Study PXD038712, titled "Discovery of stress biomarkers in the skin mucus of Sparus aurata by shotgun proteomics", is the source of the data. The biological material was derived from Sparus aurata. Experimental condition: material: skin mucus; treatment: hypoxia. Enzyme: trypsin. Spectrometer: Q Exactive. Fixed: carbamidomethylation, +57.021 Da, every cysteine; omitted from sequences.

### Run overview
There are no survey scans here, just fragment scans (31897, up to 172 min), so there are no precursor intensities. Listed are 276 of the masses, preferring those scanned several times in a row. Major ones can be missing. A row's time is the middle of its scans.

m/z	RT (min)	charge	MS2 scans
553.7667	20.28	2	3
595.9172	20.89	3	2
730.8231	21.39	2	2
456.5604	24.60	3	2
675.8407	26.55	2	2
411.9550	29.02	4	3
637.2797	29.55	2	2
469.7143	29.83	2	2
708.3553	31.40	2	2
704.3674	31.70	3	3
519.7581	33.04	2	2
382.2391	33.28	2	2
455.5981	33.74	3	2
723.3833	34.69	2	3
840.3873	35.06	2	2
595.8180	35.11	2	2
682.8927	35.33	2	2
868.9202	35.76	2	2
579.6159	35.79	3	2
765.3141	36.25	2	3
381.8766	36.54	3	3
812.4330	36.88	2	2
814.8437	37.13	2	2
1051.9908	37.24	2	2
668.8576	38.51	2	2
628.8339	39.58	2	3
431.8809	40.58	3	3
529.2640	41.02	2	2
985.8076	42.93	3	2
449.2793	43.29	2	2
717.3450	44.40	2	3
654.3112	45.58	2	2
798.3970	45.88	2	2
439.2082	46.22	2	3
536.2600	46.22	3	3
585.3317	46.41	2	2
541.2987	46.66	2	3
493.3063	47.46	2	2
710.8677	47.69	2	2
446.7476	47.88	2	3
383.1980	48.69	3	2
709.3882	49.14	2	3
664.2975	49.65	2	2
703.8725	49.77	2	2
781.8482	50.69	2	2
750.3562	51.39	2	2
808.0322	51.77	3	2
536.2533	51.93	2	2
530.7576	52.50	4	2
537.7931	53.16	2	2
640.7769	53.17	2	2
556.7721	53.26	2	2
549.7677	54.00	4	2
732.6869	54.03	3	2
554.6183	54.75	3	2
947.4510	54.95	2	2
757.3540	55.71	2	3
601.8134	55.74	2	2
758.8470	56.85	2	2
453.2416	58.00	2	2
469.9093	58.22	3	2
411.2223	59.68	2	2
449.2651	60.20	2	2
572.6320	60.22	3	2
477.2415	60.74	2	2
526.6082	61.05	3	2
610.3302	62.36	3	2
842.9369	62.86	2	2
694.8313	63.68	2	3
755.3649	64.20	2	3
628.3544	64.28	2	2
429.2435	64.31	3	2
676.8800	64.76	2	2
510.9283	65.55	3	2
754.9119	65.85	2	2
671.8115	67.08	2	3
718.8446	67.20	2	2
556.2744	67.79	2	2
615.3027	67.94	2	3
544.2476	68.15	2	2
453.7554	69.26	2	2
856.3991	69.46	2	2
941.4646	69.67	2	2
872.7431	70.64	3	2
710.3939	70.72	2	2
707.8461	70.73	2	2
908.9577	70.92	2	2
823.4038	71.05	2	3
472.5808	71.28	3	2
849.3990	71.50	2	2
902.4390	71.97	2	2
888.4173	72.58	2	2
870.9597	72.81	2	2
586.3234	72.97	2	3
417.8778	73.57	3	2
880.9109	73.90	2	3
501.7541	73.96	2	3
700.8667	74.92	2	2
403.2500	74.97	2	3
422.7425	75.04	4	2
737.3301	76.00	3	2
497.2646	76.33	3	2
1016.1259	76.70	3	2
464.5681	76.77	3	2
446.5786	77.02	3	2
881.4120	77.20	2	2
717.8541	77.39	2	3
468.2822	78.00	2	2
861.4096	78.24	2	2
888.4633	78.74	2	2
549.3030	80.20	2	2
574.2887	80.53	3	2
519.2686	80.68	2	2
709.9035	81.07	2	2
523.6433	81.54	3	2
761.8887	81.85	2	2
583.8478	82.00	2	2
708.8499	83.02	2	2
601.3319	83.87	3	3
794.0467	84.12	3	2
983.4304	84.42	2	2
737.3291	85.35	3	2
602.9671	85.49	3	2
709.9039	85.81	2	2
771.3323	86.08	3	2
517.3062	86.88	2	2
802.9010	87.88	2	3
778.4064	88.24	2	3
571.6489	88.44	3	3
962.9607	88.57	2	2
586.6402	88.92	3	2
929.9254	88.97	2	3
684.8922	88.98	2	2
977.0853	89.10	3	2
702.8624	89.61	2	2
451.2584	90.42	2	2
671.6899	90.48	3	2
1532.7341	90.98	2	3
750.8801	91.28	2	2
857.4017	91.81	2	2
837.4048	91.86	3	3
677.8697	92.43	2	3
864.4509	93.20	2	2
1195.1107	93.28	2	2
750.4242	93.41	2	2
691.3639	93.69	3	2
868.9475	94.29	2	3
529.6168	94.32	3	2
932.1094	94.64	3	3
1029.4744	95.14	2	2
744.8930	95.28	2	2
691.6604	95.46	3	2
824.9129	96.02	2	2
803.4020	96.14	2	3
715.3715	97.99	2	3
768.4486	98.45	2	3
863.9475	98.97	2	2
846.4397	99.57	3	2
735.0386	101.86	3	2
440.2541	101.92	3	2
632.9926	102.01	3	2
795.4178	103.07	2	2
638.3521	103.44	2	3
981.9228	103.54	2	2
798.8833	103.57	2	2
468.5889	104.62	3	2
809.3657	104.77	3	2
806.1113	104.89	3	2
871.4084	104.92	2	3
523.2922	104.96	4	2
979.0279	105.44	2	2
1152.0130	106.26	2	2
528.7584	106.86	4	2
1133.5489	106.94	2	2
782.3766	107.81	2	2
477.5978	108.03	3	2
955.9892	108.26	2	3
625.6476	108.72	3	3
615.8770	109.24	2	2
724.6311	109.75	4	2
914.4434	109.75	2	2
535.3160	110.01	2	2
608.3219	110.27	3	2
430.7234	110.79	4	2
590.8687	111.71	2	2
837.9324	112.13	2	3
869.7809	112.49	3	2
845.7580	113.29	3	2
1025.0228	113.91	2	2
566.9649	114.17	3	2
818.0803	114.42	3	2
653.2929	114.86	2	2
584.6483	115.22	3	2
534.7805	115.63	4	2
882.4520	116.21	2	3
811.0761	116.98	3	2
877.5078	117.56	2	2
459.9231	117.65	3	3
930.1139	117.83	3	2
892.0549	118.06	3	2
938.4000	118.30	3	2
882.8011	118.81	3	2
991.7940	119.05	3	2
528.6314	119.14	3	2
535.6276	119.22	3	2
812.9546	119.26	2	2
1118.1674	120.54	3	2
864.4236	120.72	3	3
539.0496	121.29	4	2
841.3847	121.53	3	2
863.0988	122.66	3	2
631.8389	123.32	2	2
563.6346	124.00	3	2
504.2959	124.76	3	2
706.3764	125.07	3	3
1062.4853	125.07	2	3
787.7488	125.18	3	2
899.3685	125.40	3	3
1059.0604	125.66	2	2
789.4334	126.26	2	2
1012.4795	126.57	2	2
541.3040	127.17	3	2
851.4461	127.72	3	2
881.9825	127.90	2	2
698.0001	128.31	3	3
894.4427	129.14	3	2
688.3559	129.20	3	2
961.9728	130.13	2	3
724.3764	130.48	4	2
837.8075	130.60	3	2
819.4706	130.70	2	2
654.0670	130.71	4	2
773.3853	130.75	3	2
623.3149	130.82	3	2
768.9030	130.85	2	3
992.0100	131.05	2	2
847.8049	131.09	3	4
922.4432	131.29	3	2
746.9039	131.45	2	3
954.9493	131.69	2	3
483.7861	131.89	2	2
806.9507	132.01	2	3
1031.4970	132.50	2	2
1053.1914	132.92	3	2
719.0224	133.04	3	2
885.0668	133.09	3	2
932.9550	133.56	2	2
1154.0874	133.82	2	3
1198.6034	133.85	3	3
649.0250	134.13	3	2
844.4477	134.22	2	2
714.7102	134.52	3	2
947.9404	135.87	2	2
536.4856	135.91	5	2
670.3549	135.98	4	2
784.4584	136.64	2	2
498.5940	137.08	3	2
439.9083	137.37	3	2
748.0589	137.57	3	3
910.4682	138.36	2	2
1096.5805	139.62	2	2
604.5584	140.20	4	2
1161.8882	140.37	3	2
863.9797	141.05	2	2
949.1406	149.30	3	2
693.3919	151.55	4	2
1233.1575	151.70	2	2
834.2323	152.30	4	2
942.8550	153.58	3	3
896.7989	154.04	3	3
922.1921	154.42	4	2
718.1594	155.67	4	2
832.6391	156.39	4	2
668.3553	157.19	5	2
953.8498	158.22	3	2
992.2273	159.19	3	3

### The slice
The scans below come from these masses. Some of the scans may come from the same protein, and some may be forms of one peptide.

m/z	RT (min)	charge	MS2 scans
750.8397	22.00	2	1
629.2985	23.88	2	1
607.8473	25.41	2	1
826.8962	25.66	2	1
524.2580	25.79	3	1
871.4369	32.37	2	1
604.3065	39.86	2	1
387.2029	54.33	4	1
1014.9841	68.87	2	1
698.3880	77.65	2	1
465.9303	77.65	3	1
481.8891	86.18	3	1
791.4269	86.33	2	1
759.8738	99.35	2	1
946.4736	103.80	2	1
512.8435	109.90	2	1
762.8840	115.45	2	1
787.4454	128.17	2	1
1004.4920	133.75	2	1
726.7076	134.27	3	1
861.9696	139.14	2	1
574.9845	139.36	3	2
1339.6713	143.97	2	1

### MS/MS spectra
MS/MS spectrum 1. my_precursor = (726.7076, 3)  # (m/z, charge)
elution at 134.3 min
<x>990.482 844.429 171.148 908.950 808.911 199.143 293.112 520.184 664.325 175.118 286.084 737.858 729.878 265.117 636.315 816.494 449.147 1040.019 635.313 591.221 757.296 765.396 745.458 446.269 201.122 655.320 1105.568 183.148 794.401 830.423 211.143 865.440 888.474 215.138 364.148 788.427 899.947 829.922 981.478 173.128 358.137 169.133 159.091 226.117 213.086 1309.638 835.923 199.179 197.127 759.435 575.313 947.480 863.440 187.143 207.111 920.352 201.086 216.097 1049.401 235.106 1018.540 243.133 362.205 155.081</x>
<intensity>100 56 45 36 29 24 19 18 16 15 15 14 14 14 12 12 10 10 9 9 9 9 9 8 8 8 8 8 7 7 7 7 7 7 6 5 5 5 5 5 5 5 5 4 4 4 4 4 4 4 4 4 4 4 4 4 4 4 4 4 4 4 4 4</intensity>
Peaks accounted for:
* 171.148 = a(2)
* 175.118 = y(1)
* 199.143 = b(2)
* 201.086 = internal EA
* 215.138 = internal LE-CO
* 216.097 = internal SAG
* 243.133 = internal LE
* 265.117 = internal YE-CO
* 293.112 = internal YE
* 362.205 = b(3)
* 364.148 = internal YEA
* 446.269 = y(4)
* 575.313 = y(5)
* 729.878 = y(13)++
* 759.435 = y(7)
* 765.396 = y(14)++
* 808.911 = y(15)++
* 835.923 = y(16)-NH3++
* 844.429 = y(16)++
* 888.474 = y(8)
* 899.947 = y(17)-H2O++
* 908.950 = y(17)++
* 981.478 = y(18)-H2O++
* 990.482 = y(18)++
* 1040.019 = y(19)++
Best match: VVYEASAGERLDEALESALR 99%
Protein: Annexin (LOC115592787, A0A671XRZ8)

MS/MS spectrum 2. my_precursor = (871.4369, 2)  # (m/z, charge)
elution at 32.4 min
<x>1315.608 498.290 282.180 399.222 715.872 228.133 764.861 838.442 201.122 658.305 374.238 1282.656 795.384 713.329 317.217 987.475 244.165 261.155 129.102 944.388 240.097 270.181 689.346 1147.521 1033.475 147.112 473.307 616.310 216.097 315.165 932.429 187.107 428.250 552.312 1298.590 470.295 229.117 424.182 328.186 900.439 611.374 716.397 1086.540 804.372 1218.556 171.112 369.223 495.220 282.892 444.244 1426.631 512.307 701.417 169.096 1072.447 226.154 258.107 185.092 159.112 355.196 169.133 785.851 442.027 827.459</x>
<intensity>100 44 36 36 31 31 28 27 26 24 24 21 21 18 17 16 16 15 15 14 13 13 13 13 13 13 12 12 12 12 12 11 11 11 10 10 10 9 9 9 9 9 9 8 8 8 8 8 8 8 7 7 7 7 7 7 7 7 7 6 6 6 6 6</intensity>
Peaks accounted for:
* 129.102 = y(1)-H2O
* 147.112 = y(1)
* 201.122 = y(2)-NH3
* 240.097 = b(2)-H2O
* 258.107 = b(2)
* 444.244 = y(4)
* 900.439 = y(9)
* 987.475 = y(10)
* 1086.540 = y(11)
* 1282.656 = y(13)
Best match: EQTTPVVSPSQGSPEAK 90%
Protein: Transcription elongation factor (TCEA1, A0A671V9D9)

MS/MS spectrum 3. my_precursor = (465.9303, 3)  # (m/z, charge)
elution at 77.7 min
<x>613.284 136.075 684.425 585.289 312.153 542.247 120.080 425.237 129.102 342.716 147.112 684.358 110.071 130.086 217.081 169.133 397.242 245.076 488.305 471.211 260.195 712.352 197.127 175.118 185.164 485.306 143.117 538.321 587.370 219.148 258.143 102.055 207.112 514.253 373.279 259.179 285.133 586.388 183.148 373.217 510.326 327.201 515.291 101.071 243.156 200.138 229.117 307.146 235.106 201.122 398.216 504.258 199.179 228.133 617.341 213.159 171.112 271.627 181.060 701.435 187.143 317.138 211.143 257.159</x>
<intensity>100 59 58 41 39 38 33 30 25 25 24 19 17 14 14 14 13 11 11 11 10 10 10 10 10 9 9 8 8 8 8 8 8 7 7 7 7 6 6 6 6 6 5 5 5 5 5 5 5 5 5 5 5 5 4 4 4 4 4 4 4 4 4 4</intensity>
Peaks accounted for:
* 129.102 = y(1)-H2O
* 130.086 = y(1)-NH3
* 147.112 = y(1)
* 187.143 = y(3)++
* 260.195 = y(2)
* 271.627 = b(5)++
* 307.146 = b(6)++
* 312.153 = internal PVD
* 317.138 = b(2)
* 342.716 = y(6)++
* 373.279 = y(3)
* 425.237 = internal PVDL
* 471.211 = b(4)
* 488.305 = y(4)
* 514.253 = a(5)
* 538.321 = internal PVDLL
* 542.247 = b(5)
* 585.289 = a(6)
* 587.370 = y(5)
* 613.284 = b(6)
* 684.358 = a(7)
* 684.425 = y(6)
* 712.352 = b(7)
Best match: RCPGAAVPVDLLK 99%
Protein: Family with sequence similarity 120 member C (FAM120C, A0A671VDP7)

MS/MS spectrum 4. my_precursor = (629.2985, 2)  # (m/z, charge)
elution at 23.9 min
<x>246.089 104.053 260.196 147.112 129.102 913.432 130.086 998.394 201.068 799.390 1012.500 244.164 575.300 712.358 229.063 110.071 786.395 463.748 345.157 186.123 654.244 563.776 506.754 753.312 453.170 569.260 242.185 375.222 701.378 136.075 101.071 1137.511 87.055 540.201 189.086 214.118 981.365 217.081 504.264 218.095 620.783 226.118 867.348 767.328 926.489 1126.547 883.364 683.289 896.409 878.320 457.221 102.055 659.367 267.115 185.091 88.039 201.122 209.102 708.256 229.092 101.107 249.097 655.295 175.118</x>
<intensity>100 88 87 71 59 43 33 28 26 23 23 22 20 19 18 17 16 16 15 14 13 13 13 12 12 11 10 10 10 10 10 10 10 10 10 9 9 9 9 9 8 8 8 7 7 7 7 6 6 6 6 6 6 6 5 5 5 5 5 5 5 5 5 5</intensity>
Peaks accounted for:
* 88.039 = imm. D
* 101.071 = imm. Q
* 101.107 = imm. K
* 102.055 = imm. E
* 129.102 = y(1)-H2O
* 130.086 = y(1)-NH3
* 147.112 = y(1)
* 189.086 = a(2)
* 217.081 = b(2)
* 242.185 = y(2)-H2O
* 260.196 = y(2)
* 463.748 = y(9)++
* 620.783 = prec-NH3++
* 701.378 = y(7)
* 926.489 = y(9)
* 998.394 = b(10)
Best match: SEDPQGESPAIK 90%
Protein: LUC7-like 3 pre-mRNA splicing factor (luc7l3, A0A671UZ46)

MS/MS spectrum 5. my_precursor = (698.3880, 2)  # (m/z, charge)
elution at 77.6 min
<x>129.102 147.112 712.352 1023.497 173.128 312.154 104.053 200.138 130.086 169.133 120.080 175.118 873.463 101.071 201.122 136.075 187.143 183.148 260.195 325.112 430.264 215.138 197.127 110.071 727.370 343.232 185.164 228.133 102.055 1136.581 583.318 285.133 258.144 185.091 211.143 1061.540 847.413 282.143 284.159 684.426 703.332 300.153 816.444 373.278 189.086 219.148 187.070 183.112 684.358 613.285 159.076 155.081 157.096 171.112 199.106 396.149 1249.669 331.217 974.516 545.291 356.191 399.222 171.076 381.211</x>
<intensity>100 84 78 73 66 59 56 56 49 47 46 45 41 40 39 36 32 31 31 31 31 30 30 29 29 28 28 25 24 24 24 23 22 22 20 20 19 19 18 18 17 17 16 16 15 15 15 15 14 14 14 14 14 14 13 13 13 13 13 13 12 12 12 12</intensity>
The same neutral mass as scan 3, at another charge and at about the same time. Shared peaks include scan 3's b(6), b(7), y(1), y(2), y(3) and y(6).
Peaks accounted for:
* 129.102 = y(1)-H2O
* 130.086 = y(1)-NH3
* 147.112 = y(1)
* 260.195 = y(2)
* 312.154 = internal PVD
* 373.278 = y(3)
* 613.285 = b(6)
* 684.358 = a(7)
* 684.426 = y(6)
* 712.352 = b(7)
* 1023.497 = b(10)
* 1136.581 = b(11)
* 1249.669 = b(12)
Best match: RCPGAAVPVDLLK 90%
Protein: Family with sequence similarity 120 member C (FAM120C, A0A671VDP7)
Probably mixed in: ESGSAPTTVMASTGGTLDSPVK (3+, m/z 698.34): y(3) 343.232, y(4) 430.264, y(5) 545.291, y(8) 816.444, y(9) 873.463, y(10) 974.516, y(11) 1061.540

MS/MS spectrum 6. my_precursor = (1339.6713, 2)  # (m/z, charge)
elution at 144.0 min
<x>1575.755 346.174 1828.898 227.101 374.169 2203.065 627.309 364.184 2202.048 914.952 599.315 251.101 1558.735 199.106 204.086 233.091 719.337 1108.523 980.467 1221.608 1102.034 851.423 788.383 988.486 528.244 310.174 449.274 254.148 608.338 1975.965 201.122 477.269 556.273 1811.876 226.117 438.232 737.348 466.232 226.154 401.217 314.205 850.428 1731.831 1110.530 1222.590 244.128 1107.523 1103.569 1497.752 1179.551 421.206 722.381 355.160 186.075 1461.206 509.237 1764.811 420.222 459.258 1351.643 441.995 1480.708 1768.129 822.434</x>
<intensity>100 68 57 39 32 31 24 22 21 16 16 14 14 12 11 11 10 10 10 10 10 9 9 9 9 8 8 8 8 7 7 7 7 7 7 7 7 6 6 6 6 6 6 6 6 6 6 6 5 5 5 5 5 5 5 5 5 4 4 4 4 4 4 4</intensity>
Peaks accounted for:
* 199.106 = internal PE-CO
* 201.122 = internal SL
* 226.117 = internal PQ
* 227.101 = internal PE
* 233.091 = b(2)-H2O
* 251.101 = b(2)
* 254.148 = internal PGV
* 310.174 = y(2)
* 314.205 = internal SLL
* 346.174 = b(3)-H2O
* 355.160 = internal PQE
* 364.184 = b(3)
* 374.169 = internal PEF
* 401.217 = internal FPGV
* 420.222 = y(3)-H2O
* 421.206 = y(3)-NH3
* 438.232 = y(3)
* 449.274 = a(4)
* 459.258 = b(4)-H2O
* 477.269 = b(4)
* 528.244 = internal PEFPG
* 608.338 = y(5)
* 627.309 = internal PEFPGV
* 722.381 = y(6)
* 788.383 = y(13)++
* 822.434 = a(7)
* 850.428 = b(7)
* 851.423 = y(7)
* 914.952 = y(16)++
* 980.467 = y(8)
* 988.486 = y(17)++
* 1103.569 = b(10)
* 1108.523 = y(9)
* 1221.608 = y(10)
* 1558.735 = y(13)-NH3
* 1575.755 = y(13)
* 1731.831 = y(15)
* 1811.876 = y(16)-NH3
* 1828.898 = y(16)
* 1975.965 = y(17)
* 2202.048 = y(19)
* 2203.065 = y(19) iso1
Best match: YSLLPEFPGVPQELQEENGIQYK 99%
Protein: dihydrofolate reductase (dhfr, A0A671WW02)

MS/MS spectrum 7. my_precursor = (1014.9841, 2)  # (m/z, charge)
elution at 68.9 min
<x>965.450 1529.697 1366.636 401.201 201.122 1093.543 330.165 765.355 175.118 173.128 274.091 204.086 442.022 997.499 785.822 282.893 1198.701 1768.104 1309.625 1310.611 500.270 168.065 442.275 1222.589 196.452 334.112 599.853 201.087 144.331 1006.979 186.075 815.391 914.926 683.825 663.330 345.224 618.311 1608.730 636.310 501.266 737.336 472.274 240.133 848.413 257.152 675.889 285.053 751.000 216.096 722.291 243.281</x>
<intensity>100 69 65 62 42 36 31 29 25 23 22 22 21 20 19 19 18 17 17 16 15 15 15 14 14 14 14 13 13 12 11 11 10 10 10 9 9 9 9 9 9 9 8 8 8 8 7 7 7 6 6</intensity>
Peaks accounted for:
* 173.128 = a(2)
* 175.118 = y(1)
* 201.087 = internal EA
* 201.122 = b(2)
* 330.165 = b(3)
* 401.201 = b(4)
* 472.274 = a(5)
* 500.270 = b(5)
* 636.310 = y(6)
* 663.330 = b(6)
* 683.825 = y(13)++
* 765.355 = y(14)++
* 914.926 = y(17)++
* 965.450 = y(9)
* 1093.543 = y(10)
* 1222.589 = y(11)
* 1309.625 = y(12)
* 1366.636 = y(13)
* 1529.697 = y(14)
Best match: SLEAVYGSEKPTMTSAAMR 90%
Protein: Aldo-keto reductase family 7, member A3 (aflatoxin aldehyde reductase) (AKR7L, A0A671VY32)

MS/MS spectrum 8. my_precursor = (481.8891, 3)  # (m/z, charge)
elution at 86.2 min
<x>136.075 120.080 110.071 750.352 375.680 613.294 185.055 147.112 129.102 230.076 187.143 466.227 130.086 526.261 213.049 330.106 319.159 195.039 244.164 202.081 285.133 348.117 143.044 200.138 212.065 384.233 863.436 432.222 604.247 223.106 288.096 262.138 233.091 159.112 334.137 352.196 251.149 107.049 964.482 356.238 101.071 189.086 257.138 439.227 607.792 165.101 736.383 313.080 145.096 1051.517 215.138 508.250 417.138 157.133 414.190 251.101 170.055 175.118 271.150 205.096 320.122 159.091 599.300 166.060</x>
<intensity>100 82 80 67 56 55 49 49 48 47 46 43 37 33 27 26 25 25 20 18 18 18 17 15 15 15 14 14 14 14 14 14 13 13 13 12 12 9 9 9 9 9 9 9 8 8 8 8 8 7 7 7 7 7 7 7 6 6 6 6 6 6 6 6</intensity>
Peaks accounted for:
* 110.071 = imm. H
* 120.080 = imm. F
* 129.102 = y(1)-H2O
* 130.086 = y(1)-NH3
* 136.075 = imm. Y
* 147.112 = y(1)
* 187.143 = internal TI-CO
* 189.086 = internal ST
* 202.081 = a(2)
* 205.096 = internal FG
* 212.065 = b(2)-H2O
* 213.049 = b(2)-NH3
* 215.138 = internal TI
* 223.106 = internal YS-CO
* 230.076 = b(2)
* 233.091 = internal YS-H2O
* 251.101 = internal YS
* 251.149 = internal IH
* 257.138 = internal HF-CO
* 262.138 = y(2)
* 285.133 = internal HF
* 319.159 = y(3)
* 320.122 = internal FGD
* 352.196 = internal TIH
* 375.680 = y(6)++
* 432.222 = y(7)++
* 439.227 = internal STIH
* 466.227 = y(4)
* 526.261 = y(9)++
* 607.792 = y(10)++
* 613.294 = y(5)
* 750.352 = y(6)
* 863.436 = y(7)
* 964.482 = y(8)
* 1051.517 = y(9)
Best match: DNYSTIHFFGDK 99%
Protein: Phosphomannomutase (PMM2, A0A671UVY5)

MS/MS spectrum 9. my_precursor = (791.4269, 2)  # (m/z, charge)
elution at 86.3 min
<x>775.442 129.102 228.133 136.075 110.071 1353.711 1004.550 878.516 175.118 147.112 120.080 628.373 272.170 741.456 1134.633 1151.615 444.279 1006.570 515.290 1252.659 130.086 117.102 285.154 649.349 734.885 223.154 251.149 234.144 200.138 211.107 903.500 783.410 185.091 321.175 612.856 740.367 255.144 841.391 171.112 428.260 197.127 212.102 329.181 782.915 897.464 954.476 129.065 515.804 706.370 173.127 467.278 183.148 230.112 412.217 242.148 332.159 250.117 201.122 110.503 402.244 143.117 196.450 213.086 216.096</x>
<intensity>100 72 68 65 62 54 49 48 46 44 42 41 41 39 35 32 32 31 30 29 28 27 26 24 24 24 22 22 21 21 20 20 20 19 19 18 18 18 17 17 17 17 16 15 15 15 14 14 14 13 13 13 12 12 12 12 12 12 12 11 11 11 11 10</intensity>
Peaks accounted for:
* 110.071 = imm. H
* 136.075 = imm. Y
* 143.117 = a(2)
* 171.112 = b(2)
* 175.118 = y(1)
* 255.144 = y(2)-NH3
* 272.170 = y(2)
* 285.154 = b(3)
* 428.260 = y(4)
* 515.290 = y(5)
* 628.373 = y(6)
* 649.349 = y(12)++
* 706.370 = y(13)++
* 734.885 = y(14)++
* 741.456 = y(7)
* 782.915 = prec-NH3++
* 783.410 = prec-NH3++ iso1
* 841.391 = b(8)
* 878.516 = y(8)
* 954.476 = b(9)
* 1006.570 = y(9)
* 1134.633 = y(11)
Best match: IGNYGAQHILSGVPR 99%
Protein: Methylthioribose-1-phosphate isomerase (MRI1, A0A671TKU8)

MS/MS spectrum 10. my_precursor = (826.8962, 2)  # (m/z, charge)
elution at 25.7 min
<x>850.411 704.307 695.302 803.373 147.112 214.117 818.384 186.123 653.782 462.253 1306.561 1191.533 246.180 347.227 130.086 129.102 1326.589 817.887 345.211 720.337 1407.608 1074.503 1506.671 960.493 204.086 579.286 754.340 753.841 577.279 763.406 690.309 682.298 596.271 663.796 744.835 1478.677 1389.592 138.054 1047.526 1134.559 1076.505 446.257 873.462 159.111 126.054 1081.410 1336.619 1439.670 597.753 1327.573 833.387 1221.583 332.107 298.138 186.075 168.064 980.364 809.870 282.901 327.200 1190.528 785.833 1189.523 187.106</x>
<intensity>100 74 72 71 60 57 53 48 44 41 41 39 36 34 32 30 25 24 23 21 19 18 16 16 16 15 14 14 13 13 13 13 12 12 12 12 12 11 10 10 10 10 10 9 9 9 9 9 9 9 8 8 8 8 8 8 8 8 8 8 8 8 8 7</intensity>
Peaks accounted for:
* 129.102 = y(1)-H2O
* 130.086 = y(1)-NH3
* 147.112 = y(1)
* 186.123 = a(2)
* 214.117 = b(2)
* 246.180 = y(2)
* 327.200 = b(3)
* 332.107 = internal DDT
* 347.227 = y(3)
* 462.253 = y(4)
* 577.279 = y(5)
* 579.286 = b(5)
* 596.271 = b(10)++
* 653.782 = b(11)++
* 663.796 = y(11)++
* 695.302 = b(12)-H2O++
* 704.307 = b(12)++
* 720.337 = y(12)++
* 744.835 = b(13)-H2O++
* 753.841 = b(13)++
* 754.340 = b(13)++ iso1
* 803.373 = y(7)
* 817.887 = prec-H2O++
* 818.384 = prec-NH3++
* 833.387 = b(7)-NH3
* 850.411 = b(7)
* 1074.503 = y(9)
* 1076.505 = b(9)
* 1189.523 = y(10)
* 1190.528 = y(10) iso1
* 1191.533 = b(10)
* 1306.561 = b(11)
* 1326.589 = y(11)
* 1389.592 = b(12)-H2O
* 1407.608 = b(12)
* 1439.670 = y(12)
* 1478.677 = a(13)
* 1506.671 = b(13)
Best match: NVIHDRDPEDDTVK 99%
Protein: Annexin (LOC115592787, A0A671XRZ8)

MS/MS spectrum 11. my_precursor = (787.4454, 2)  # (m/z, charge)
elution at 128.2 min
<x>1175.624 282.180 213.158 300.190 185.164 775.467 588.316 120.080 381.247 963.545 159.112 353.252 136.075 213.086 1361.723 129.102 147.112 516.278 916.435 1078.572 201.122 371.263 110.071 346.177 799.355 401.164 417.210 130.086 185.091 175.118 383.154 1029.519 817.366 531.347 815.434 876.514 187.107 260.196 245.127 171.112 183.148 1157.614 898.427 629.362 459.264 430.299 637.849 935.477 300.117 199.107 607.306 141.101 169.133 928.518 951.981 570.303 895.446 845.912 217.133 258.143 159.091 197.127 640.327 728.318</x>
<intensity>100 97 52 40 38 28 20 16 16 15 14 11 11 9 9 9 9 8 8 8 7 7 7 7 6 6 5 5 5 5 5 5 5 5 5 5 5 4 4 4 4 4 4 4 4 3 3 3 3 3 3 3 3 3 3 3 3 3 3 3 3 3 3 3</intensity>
Peaks accounted for:
* 120.080 = imm. F
* 129.102 = y(1)-H2O
* 130.086 = y(1)-NH3
* 147.112 = y(1)
* 159.112 = internal SV-CO
* 169.133 = internal VP-CO
* 171.112 = internal AV
* 185.091 = internal PD-CO
* 185.164 = a(2)
* 187.107 = internal SV
* 197.127 = internal VP
* 199.107 = internal TP
* 201.122 = internal LS
* 213.086 = internal PD
* 213.158 = b(2)
* 217.133 = internal PF-CO
* 245.127 = internal PF
* 260.196 = y(2)
* 282.180 = b(3)-H2O
* 300.117 = internal PDS
* 300.190 = b(3)
* 346.177 = internal TPF
* 381.247 = b(4)-H2O
* 401.164 = internal PDST
* 417.210 = internal PFTA
* 430.299 = y(4)
* 516.278 = internal PFTAV
* 531.347 = y(5)
* 588.316 = y(11)++
* 629.362 = internal PFTAVL
* 637.849 = y(12)++
* 775.467 = y(7)
* 876.514 = y(8)
* 963.545 = y(9)
* 1078.572 = y(10)
* 1157.614 = y(11)-H2O
* 1175.624 = y(11)
* 1361.723 = y(13)
Best match: VLSVPDSTPFTAVLK 99%
Protein: Ubiquitin-fold modifier 1 (UFM1, A0A671WNM5)

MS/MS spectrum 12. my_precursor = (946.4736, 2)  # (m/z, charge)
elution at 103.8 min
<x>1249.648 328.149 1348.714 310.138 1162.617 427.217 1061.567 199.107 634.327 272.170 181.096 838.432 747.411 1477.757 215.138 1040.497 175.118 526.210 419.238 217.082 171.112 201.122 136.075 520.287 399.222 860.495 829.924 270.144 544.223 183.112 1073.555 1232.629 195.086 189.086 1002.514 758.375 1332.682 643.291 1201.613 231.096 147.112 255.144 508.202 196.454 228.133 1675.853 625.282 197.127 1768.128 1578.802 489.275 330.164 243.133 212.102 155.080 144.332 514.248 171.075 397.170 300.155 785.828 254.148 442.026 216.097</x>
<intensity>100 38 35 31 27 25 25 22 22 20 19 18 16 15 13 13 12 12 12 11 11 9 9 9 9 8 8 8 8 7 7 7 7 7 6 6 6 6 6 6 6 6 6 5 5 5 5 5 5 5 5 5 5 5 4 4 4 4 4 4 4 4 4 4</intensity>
Peaks accounted for:
* 171.112 = internal PT-CO
* 175.118 = y(1)
* 181.096 = internal PT-H2O
* 183.112 = internal SL-H2O
* 189.086 = a(2)
* 199.107 = internal PT
* 201.122 = internal SL
* 216.097 = internal TN
* 217.082 = b(2)
* 228.133 = internal IN
* 231.096 = internal TE
* 255.144 = y(2)-NH3
* 272.170 = y(2)
* 310.138 = internal EPT-H2O
* 328.149 = internal EPT
* 330.164 = internal TEV
* 397.170 = b(4)-H2O
* 419.238 = y(3)
* 427.217 = internal PTEV
* 514.248 = internal PTEVS
* 520.287 = y(4)
* 526.210 = b(5)-H2O
* 544.223 = b(5)
* 625.282 = b(6)-H2O
* 634.327 = y(5)
* 643.291 = b(6)
* 747.411 = y(6)
* 829.924 = y(15)-NH3++
* 838.432 = y(15)++
* 860.495 = y(7)
* 1061.567 = y(9)
* 1162.617 = y(10)
* 1232.629 = y(11)-NH3
* 1249.648 = y(11)
* 1348.714 = y(12)
* 1477.757 = y(13)
* 1578.802 = y(14)
* 1675.853 = y(15)
Best match: SEPTEVSTNSLINTFPR 99%
Protein: Transcription elongation factor (TCEA1, A0A671V9D9)

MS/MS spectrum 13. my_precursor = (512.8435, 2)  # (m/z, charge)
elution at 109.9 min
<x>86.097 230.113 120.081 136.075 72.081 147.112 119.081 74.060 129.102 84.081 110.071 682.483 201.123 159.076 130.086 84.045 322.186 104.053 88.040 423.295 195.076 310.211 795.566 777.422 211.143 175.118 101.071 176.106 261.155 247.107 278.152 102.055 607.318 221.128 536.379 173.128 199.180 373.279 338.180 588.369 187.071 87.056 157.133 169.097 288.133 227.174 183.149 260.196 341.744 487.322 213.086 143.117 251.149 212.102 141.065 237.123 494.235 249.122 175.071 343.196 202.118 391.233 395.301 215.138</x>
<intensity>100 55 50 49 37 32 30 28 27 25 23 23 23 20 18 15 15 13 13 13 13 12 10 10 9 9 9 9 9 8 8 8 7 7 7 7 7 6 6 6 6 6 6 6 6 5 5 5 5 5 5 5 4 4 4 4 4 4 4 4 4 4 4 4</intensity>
Peaks accounted for:
* 72.081 = imm. V
* 74.060 = a(1)
* 84.045 = imm. Q-NH3
* 84.081 = imm. K-NH3
* 86.097 = imm. L/I
* 101.071 = imm. Q
* 129.102 = y(1)-H2O
* 130.086 = y(1)-NH3
* 147.112 = y(1)
* 202.118 = a(2)
* 212.102 = b(2)-H2O
* 213.086 = b(2)-NH3
* 230.113 = b(2)
* 260.196 = y(2)
* 310.211 = internal PLV
* 341.744 = y(6)++
* 343.196 = b(3)
* 373.279 = y(3)
* 423.295 = internal LPLV
* 536.379 = internal PLVLL
* 682.483 = y(6)
* 795.566 = y(7)
Best match: TQLPLVLLK 99%
Protein: Inhibitor of nuclear factor kappa-B kinase subunit alpha (CHUK, A0A671YKM0)

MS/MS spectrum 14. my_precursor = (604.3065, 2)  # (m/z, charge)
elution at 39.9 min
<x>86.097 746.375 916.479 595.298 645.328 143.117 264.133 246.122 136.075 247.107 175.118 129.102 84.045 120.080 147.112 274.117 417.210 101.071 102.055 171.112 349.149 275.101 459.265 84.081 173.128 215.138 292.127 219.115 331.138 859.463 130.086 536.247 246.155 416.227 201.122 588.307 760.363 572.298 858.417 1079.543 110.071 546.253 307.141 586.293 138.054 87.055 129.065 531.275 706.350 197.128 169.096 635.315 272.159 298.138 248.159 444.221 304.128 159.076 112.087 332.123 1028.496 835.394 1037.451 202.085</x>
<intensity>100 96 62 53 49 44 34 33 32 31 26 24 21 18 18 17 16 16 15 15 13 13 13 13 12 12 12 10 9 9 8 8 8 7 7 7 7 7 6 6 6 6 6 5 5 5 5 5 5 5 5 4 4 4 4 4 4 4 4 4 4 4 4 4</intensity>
Peaks accounted for:
* 84.045 = imm. E-H2O
* 86.097 = imm. L/I
* 87.055 = imm. N
* 101.071 = a(1)
* 102.055 = imm. E
* 112.087 = imm. R-NH3
* 136.075 = imm. Y
* 143.117 = internal GI-CO
* 159.076 = internal TG
* 171.112 = internal GI
* 175.118 = y(1)
* 197.128 = internal IT-H2O
* 215.138 = internal IT
* 246.155 = y(2)
* 264.133 = a(2)
* 272.159 = internal GIT
* 274.117 = b(2)-H2O
* 275.101 = b(2)-NH3
* 292.127 = b(2)
* 331.138 = b(3)-H2O
* 332.123 = b(3)-NH3
* 349.149 = b(3)
* 444.221 = b(4)-H2O
* 459.265 = y(4)
* 546.253 = b(5)-NH3
* 588.307 = y(5)
* 595.298 = prec-H2O++
* 645.328 = y(6)
* 746.375 = y(7)
* 859.463 = y(8)
* 916.479 = y(9)
* 1079.543 = y(10)
Best match: QYGITGENVAR 99%
Protein: CDK5 regulatory subunit associated protein 3 (CDK5RAP3, A0A671WQT3)

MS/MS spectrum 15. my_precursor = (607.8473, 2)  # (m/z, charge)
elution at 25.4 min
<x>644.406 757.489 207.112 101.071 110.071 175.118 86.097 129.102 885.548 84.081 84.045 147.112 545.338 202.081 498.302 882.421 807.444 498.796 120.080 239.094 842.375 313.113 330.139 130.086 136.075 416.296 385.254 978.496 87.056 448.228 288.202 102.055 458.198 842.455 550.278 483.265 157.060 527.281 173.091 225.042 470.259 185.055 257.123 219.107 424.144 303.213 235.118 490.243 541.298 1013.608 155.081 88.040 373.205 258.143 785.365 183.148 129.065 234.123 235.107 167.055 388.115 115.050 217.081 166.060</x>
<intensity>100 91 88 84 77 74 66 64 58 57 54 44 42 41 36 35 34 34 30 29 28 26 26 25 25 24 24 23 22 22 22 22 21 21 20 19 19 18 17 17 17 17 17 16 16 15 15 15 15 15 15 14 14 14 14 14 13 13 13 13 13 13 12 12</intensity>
Peaks accounted for:
* 84.045 = imm. E-H2O
* 84.081 = imm. K-NH3
* 86.097 = imm. L/I
* 87.056 = imm. N
* 101.071 = imm. Q
* 102.055 = imm. E
* 175.118 = y(1)
* 185.055 = b(2)-NH3
* 202.081 = b(2)
* 303.213 = y(2)
* 313.113 = b(3)-NH3
* 330.139 = b(3)
* 416.296 = y(3)
* 458.198 = b(4)
* 470.259 = internal QIVE
* 498.302 = y(8)-H2O++
* 498.796 = y(8)-NH3++
* 545.338 = y(4)
* 644.406 = y(5)
* 757.489 = y(6)
* 885.548 = y(7)
* 1013.608 = y(8)
Best match: SNQQIVEIKR 99%
Protein: Annexin (LOC115592787, A0A671XRZ8)

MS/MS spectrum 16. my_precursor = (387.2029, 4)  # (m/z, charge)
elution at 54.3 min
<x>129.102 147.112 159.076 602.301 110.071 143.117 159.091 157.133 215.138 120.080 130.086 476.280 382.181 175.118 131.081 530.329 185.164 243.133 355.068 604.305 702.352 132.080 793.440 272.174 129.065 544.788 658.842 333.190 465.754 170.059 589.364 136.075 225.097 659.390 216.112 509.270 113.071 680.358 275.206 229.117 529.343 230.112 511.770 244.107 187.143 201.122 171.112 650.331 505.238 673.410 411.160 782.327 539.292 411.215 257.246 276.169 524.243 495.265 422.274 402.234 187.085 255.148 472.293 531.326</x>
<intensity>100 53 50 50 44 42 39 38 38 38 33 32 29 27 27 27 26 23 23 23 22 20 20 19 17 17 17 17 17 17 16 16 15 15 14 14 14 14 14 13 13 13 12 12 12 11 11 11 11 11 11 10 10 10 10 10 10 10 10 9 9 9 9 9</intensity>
Peaks accounted for:
* 110.071 = imm. H
* 120.080 = imm. F
* 129.102 = y(1)-H2O
* 130.086 = y(1)-NH3
* 131.081 = a(2)
* 147.112 = y(1)
* 159.076 = b(2)
* 230.112 = b(3)
* 275.206 = y(2)
* 411.160 = internal DASH
* 422.274 = y(3)
* 465.754 = y(7)++
* 509.270 = y(8)++
* 544.788 = y(9)++
* 602.301 = y(10)++
* 650.331 = y(11)-NH3++
* 658.842 = y(11)++
* 680.358 = y(5)
* 793.440 = y(6)
Best match: TGALDASHLEEFKK 99%
Protein: Uncharacterized LOC115581582 (LOC115581582, A0A671THP2)

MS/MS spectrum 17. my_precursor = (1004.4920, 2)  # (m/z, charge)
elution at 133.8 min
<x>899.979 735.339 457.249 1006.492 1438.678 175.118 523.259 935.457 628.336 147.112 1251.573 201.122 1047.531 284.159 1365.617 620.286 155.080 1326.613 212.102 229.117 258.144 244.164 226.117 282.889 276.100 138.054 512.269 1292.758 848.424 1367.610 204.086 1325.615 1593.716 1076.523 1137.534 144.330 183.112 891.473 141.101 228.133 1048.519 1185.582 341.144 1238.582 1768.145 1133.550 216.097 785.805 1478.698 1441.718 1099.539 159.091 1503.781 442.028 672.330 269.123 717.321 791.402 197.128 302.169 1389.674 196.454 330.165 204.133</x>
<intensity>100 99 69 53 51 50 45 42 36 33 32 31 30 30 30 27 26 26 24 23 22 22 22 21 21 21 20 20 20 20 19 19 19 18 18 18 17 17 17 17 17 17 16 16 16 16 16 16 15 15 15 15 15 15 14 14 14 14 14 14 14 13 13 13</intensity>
Peaks accounted for:
* 175.118 = y(1)
* 183.112 = b(2)-H2O
* 201.122 = b(2)
* 284.159 = b(3)-H2O
* 302.169 = b(3)
* 330.165 = internal TLD
* 512.269 = b(5)-H2O
* 523.259 = y(5)
* 717.321 = y(7)-H2O
* 735.339 = y(7)
* 848.424 = y(8)
* 935.457 = y(9)
* 1006.492 = y(10)
* 1137.534 = y(11)
* 1251.573 = y(12)
* 1365.617 = y(13)
* 1478.698 = y(14)
* 1593.716 = y(15)
Best match: LSTLDLNNMASLPDGSFGR 99%
Protein: Ubiquinone biosynthesis protein COQ4 homolog, mitochondrial (COQ4, A0A671YW63)

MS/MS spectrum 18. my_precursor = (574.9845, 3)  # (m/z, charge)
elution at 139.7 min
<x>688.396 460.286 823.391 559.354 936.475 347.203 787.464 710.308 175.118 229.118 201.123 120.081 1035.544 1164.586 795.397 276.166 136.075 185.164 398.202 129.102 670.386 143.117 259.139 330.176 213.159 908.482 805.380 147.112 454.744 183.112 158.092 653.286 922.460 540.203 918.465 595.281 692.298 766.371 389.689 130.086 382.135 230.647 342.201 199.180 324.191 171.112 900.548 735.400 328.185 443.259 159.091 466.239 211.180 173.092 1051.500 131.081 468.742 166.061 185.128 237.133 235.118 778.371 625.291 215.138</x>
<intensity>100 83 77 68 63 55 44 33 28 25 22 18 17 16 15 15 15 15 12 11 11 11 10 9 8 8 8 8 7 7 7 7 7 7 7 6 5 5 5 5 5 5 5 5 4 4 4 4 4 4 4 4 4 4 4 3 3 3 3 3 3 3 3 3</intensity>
Peaks accounted for:
* 143.117 = a(2)
* 158.092 = y(1)-NH3
* 171.112 = b(2)
* 173.092 = internal AT
* 175.118 = y(1)
* 185.128 = internal LA
* 185.164 = internal LV-CO
* 201.123 = internal DI-CO
* 213.159 = internal LV
* 229.118 = internal DI
* 230.647 = y(4)++
* 259.139 = y(2)-NH3
* 276.166 = y(2)
* 328.185 = internal VEV
* 330.176 = y(3)-NH3
* 342.201 = internal DIL
* 347.203 = y(3)
* 382.135 = internal HED
* 443.259 = y(4)-NH3
* 460.286 = y(4)
* 466.239 = b(5)
* 468.742 = b(9)++
* 559.354 = y(5)
* 595.281 = b(6)
* 670.386 = y(6)-H2O
* 688.396 = y(6)
* 692.298 = b(7)-H2O
* 710.308 = b(7)
* 787.464 = y(7)
* 795.397 = a(8)
* 805.380 = b(8)-H2O
* 823.391 = b(8)
* 900.548 = y(8)
* 908.482 = a(9)
* 918.465 = b(9)-H2O
* 936.475 = b(9)
* 1035.544 = b(10)
* 1164.586 = b(11)
Best match: GLGTHEDILVEVLATR 99%
Protein: Annexin (LOC115592787, A0A671XRZ8)

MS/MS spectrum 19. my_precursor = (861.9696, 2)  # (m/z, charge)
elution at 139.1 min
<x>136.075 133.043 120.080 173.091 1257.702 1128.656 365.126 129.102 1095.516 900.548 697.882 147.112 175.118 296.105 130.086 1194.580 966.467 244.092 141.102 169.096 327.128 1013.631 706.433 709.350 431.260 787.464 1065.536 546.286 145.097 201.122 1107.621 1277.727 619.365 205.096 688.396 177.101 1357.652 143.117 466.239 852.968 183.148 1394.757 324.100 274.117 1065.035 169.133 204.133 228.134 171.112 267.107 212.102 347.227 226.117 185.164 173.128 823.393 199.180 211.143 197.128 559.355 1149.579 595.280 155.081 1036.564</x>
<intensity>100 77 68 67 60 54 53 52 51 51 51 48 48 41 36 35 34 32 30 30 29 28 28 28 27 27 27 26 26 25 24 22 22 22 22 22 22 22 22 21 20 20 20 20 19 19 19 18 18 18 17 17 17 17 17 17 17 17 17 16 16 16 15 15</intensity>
Same neutral mass as scan 18, at another charge. The peaks in common include scan 18's b(5), b(6), b(8), y(1), y(5), y(6), y(7) and y(8).
Peaks accounted for:
* 143.117 = a(2)
* 171.112 = b(2)
* 175.118 = y(1)
* 228.134 = b(3)
* 466.239 = b(5)
* 559.355 = y(5)
* 595.280 = b(6)
* 688.396 = y(6)
* 697.882 = y(12)++
* 787.464 = y(7)
* 823.393 = b(8)
* 852.968 = prec-H2O++
* 900.548 = y(8)
* 1013.631 = y(9)
* 1128.656 = y(10)
* 1257.702 = y(11)
* 1394.757 = y(12)
Best match: GLGTHEDILVEVLATR 99%
Protein: Annexin (LOC115592787, A0A671XRZ8)

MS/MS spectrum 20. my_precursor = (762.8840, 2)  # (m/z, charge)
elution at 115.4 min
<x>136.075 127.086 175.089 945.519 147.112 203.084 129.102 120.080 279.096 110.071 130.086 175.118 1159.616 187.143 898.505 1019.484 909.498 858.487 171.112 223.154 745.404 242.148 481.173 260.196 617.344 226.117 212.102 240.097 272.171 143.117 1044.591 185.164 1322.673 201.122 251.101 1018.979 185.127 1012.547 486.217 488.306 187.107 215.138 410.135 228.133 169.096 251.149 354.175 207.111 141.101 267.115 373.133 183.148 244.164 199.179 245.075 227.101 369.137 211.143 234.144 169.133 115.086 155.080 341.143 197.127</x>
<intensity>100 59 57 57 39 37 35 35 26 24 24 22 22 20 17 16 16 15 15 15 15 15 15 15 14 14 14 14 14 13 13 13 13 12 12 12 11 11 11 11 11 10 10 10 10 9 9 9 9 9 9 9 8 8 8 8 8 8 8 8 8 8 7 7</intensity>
Peaks accounted for:
* 129.102 = y(1)-H2O
* 130.086 = y(1)-NH3
* 136.075 = imm. Y
* 147.112 = y(1)
* 169.096 = internal VS-H2O
* 175.089 = a(2)
* 187.107 = internal VS
* 201.122 = internal SL
* 203.084 = b(2)
* 242.148 = internal LQ
* 245.075 = internal ED
* 251.101 = internal YD-CO
* 260.196 = y(2)
* 279.096 = internal YD
* 373.133 = internal QED
* 410.135 = internal MYD
* 481.173 = b(4)
* 486.217 = internal LQED
* 488.306 = y(4)
* 617.344 = y(5)
* 745.404 = y(6)
* 858.487 = y(7)
* 945.519 = y(8)
* 1044.591 = y(9)
* 1159.616 = y(10)
* 1322.673 = y(11)
Best match: AMYDVSLQEDILK 99%
Protein: Annexin (LOC115592787, A0A671XRZ8)

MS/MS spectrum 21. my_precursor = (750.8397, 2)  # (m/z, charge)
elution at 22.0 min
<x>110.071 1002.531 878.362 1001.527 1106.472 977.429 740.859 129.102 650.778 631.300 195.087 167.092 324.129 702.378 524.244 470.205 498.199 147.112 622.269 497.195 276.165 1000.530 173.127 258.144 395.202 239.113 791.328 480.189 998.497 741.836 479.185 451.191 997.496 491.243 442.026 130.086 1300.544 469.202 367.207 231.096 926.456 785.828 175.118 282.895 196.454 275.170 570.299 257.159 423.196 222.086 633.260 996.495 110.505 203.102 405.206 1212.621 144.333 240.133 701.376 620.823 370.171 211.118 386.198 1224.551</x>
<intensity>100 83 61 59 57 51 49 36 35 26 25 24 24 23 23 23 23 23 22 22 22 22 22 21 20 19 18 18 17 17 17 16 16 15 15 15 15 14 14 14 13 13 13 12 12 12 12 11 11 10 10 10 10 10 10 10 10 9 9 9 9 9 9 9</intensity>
Peaks accounted for:
* 110.071 = imm. H
* 173.127 = a(2)
* 175.118 = y(1)
* 240.133 = b(3)-H2O
* 258.144 = b(3)
* 276.165 = y(2)
* 324.129 = internal GHE
* 367.207 = a(4)
* 395.202 = b(4)
* 405.206 = y(3)
* 423.196 = internal VGHE
* 524.244 = b(5)
* 622.269 = y(10)++
* 631.300 = y(5)
* 650.778 = y(11)++
* 741.836 = prec-H2O++
* 791.328 = y(6)
* 878.362 = y(7)
* 977.429 = y(8)
* 1106.472 = y(9)
* 1300.544 = y(11)
Best match: TVGHEVSCPEETR 99%
Protein: Phosphomannomutase (PMM2, A0A671UVY5)

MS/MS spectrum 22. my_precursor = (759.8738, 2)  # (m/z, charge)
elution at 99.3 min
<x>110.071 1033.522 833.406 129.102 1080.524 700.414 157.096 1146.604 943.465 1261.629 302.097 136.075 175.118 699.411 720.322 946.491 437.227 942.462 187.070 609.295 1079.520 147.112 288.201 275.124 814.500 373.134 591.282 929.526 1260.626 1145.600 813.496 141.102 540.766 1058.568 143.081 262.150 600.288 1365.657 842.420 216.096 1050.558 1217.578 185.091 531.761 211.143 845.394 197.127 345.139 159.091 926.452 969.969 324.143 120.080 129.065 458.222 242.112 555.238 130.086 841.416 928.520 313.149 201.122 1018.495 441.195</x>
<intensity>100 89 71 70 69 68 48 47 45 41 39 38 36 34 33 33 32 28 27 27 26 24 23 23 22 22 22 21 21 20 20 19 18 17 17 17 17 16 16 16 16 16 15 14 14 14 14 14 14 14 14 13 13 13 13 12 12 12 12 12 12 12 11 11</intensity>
Peaks accounted for:
* 175.118 = y(1)
* 187.070 = b(2)
* 262.150 = y(2)
* 302.097 = b(3)
* 345.139 = a(4)
* 373.134 = b(4)
* 555.238 = b(6)-H2O
* 591.282 = y(5)
* 720.322 = y(6)
* 833.406 = y(7)
* 946.491 = y(8)
* 1033.522 = y(9)
* 1146.604 = y(10)
Best match: GEDALSILENSQSR 99%
Protein: CDK5 regulatory subunit associated protein 3 (CDK5RAP3, A0A671WQT3)

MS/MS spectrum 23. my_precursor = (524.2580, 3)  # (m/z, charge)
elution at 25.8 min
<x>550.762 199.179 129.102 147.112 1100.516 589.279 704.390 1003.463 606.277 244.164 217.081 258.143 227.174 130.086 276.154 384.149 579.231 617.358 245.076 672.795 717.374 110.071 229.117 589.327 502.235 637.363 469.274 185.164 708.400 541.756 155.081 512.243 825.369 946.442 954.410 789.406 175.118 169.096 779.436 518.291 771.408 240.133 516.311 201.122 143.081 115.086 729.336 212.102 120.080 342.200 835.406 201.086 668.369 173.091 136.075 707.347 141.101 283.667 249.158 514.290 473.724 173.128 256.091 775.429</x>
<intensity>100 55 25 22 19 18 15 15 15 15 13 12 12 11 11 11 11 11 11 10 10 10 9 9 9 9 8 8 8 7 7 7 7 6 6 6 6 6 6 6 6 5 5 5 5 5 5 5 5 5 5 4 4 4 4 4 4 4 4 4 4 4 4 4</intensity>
Peaks accounted for:
* 129.102 = y(1)-H2O
* 130.086 = y(1)-NH3
* 147.112 = y(1)
* 155.081 = internal PG
* 199.179 = a(2)
* 201.122 = internal LD-CO
* 212.102 = internal PGG
* 217.081 = internal SE
* 227.174 = b(2)
* 229.117 = internal LD
* 245.076 = internal DE
* 258.143 = y(2)-H2O
* 276.154 = y(2)
* 342.200 = b(3)
* 384.149 = internal PGGGD
* 473.724 = y(9)++
* 502.235 = y(10)++
* 512.243 = internal PGGGDK
* 541.756 = y(11)-H2O++
* 550.762 = y(11)++
* 589.279 = y(5)
* 606.277 = y(12)-H2O++
* 672.795 = y(13)++
* 717.374 = y(6)
* 729.336 = y(14)++
* 946.442 = y(9)
* 1003.463 = y(10)
* 1100.516 = y(11)
Best match: LLDEPGGGDKPSEEK 99%
Protein: Transcription elongation factor (TCEA1, A0A671V9D9)
Probably mixed in: EGSASTEVLR (2+, m/z 524.77): y(1) 175.118, y(4) 516.311, y(5) 617.358, y(6) 704.390, y(7) 775.429

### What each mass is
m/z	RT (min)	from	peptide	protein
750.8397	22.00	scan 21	TVGHEVSCPEETR	PMM2
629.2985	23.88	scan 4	SEDPQGESPAIK	luc7l3
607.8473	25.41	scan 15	SNQQIVEIKR	Annexin (A0A671XRZ8)
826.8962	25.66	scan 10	NVIHDRDPEDDTVK	Annexin (A0A671XRZ8)
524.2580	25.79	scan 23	LLDEPGGGDKPSEEK	TCEA1
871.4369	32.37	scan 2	EQTTPVVSPSQGSPEAK	TCEA1
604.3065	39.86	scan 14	QYGITGENVAR	CDK5RAP3
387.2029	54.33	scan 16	TGALDASHLEEFKK	Uncharacterized LOC115581582 (A0A671THP2)
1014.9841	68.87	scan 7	SLEAVYGSEKPTMTSAAMR	AKR7L
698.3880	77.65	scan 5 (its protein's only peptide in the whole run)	RCPGAAVPVDLLK	FAM120C (rests on one peptide)
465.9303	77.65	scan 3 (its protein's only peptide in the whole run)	RCPGAAVPVDLLK	FAM120C (rests on one peptide)
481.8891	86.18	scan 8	DNYSTIHFFGDK	PMM2
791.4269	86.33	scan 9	IGNYGAQHILSGVPR	MRI1
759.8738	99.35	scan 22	GEDALSILENSQSR	CDK5RAP3
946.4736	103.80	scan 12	SEPTEVSTNSLINTFPR	TCEA1
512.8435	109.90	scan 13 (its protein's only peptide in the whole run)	TQLPLVLLK	CHUK (rests on one peptide)
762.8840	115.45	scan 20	AMYDVSLQEDILK	Annexin (A0A671XRZ8)
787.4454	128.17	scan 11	VLSVPDSTPFTAVLK	UFM1
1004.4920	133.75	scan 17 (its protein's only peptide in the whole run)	LSTLDLNNMASLPDGSFGR	COQ4 (rests on one peptide)
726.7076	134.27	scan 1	VVYEASAGERLDEALESALR	Annexin (A0A671XRZ8)
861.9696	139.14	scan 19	GLGTHEDILVEVLATR	Annexin (A0A671XRZ8)
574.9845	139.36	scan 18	GLGTHEDILVEVLATR	Annexin (A0A671XRZ8)
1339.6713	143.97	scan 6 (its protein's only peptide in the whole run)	YSLLPEFPGVPQELQEENGIQYK	dhfr (rests on one peptide)

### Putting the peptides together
- Scans 1, 10, 15, 18, 19 and 20: 5 peptides of Annexin (LOC115592787, A0A671XRZ8). These scans cover residues 10-23, 82-101, 129-154 and 317-329 of its 346 residues.
- Scans 2, 12 and 23: 3 peptides of Transcription elongation factor (TCEA1, A0A671V9D9). These scans cover residues 80-94, 97-113 and 126-142 of its 339 residues.
- Scans 8 and 21: 2 peptides of Phosphomannomutase (PMM2, A0A671UVY5). These scans cover residues 202-213 and 229-241 of its 250 residues.
- Scans 14 and 22: 2 peptides of CDK5 regulatory subunit associated protein 3 (CDK5RAP3, A0A671WQT3). These scans cover residues 167-177 and 326-339 of its 507 residues.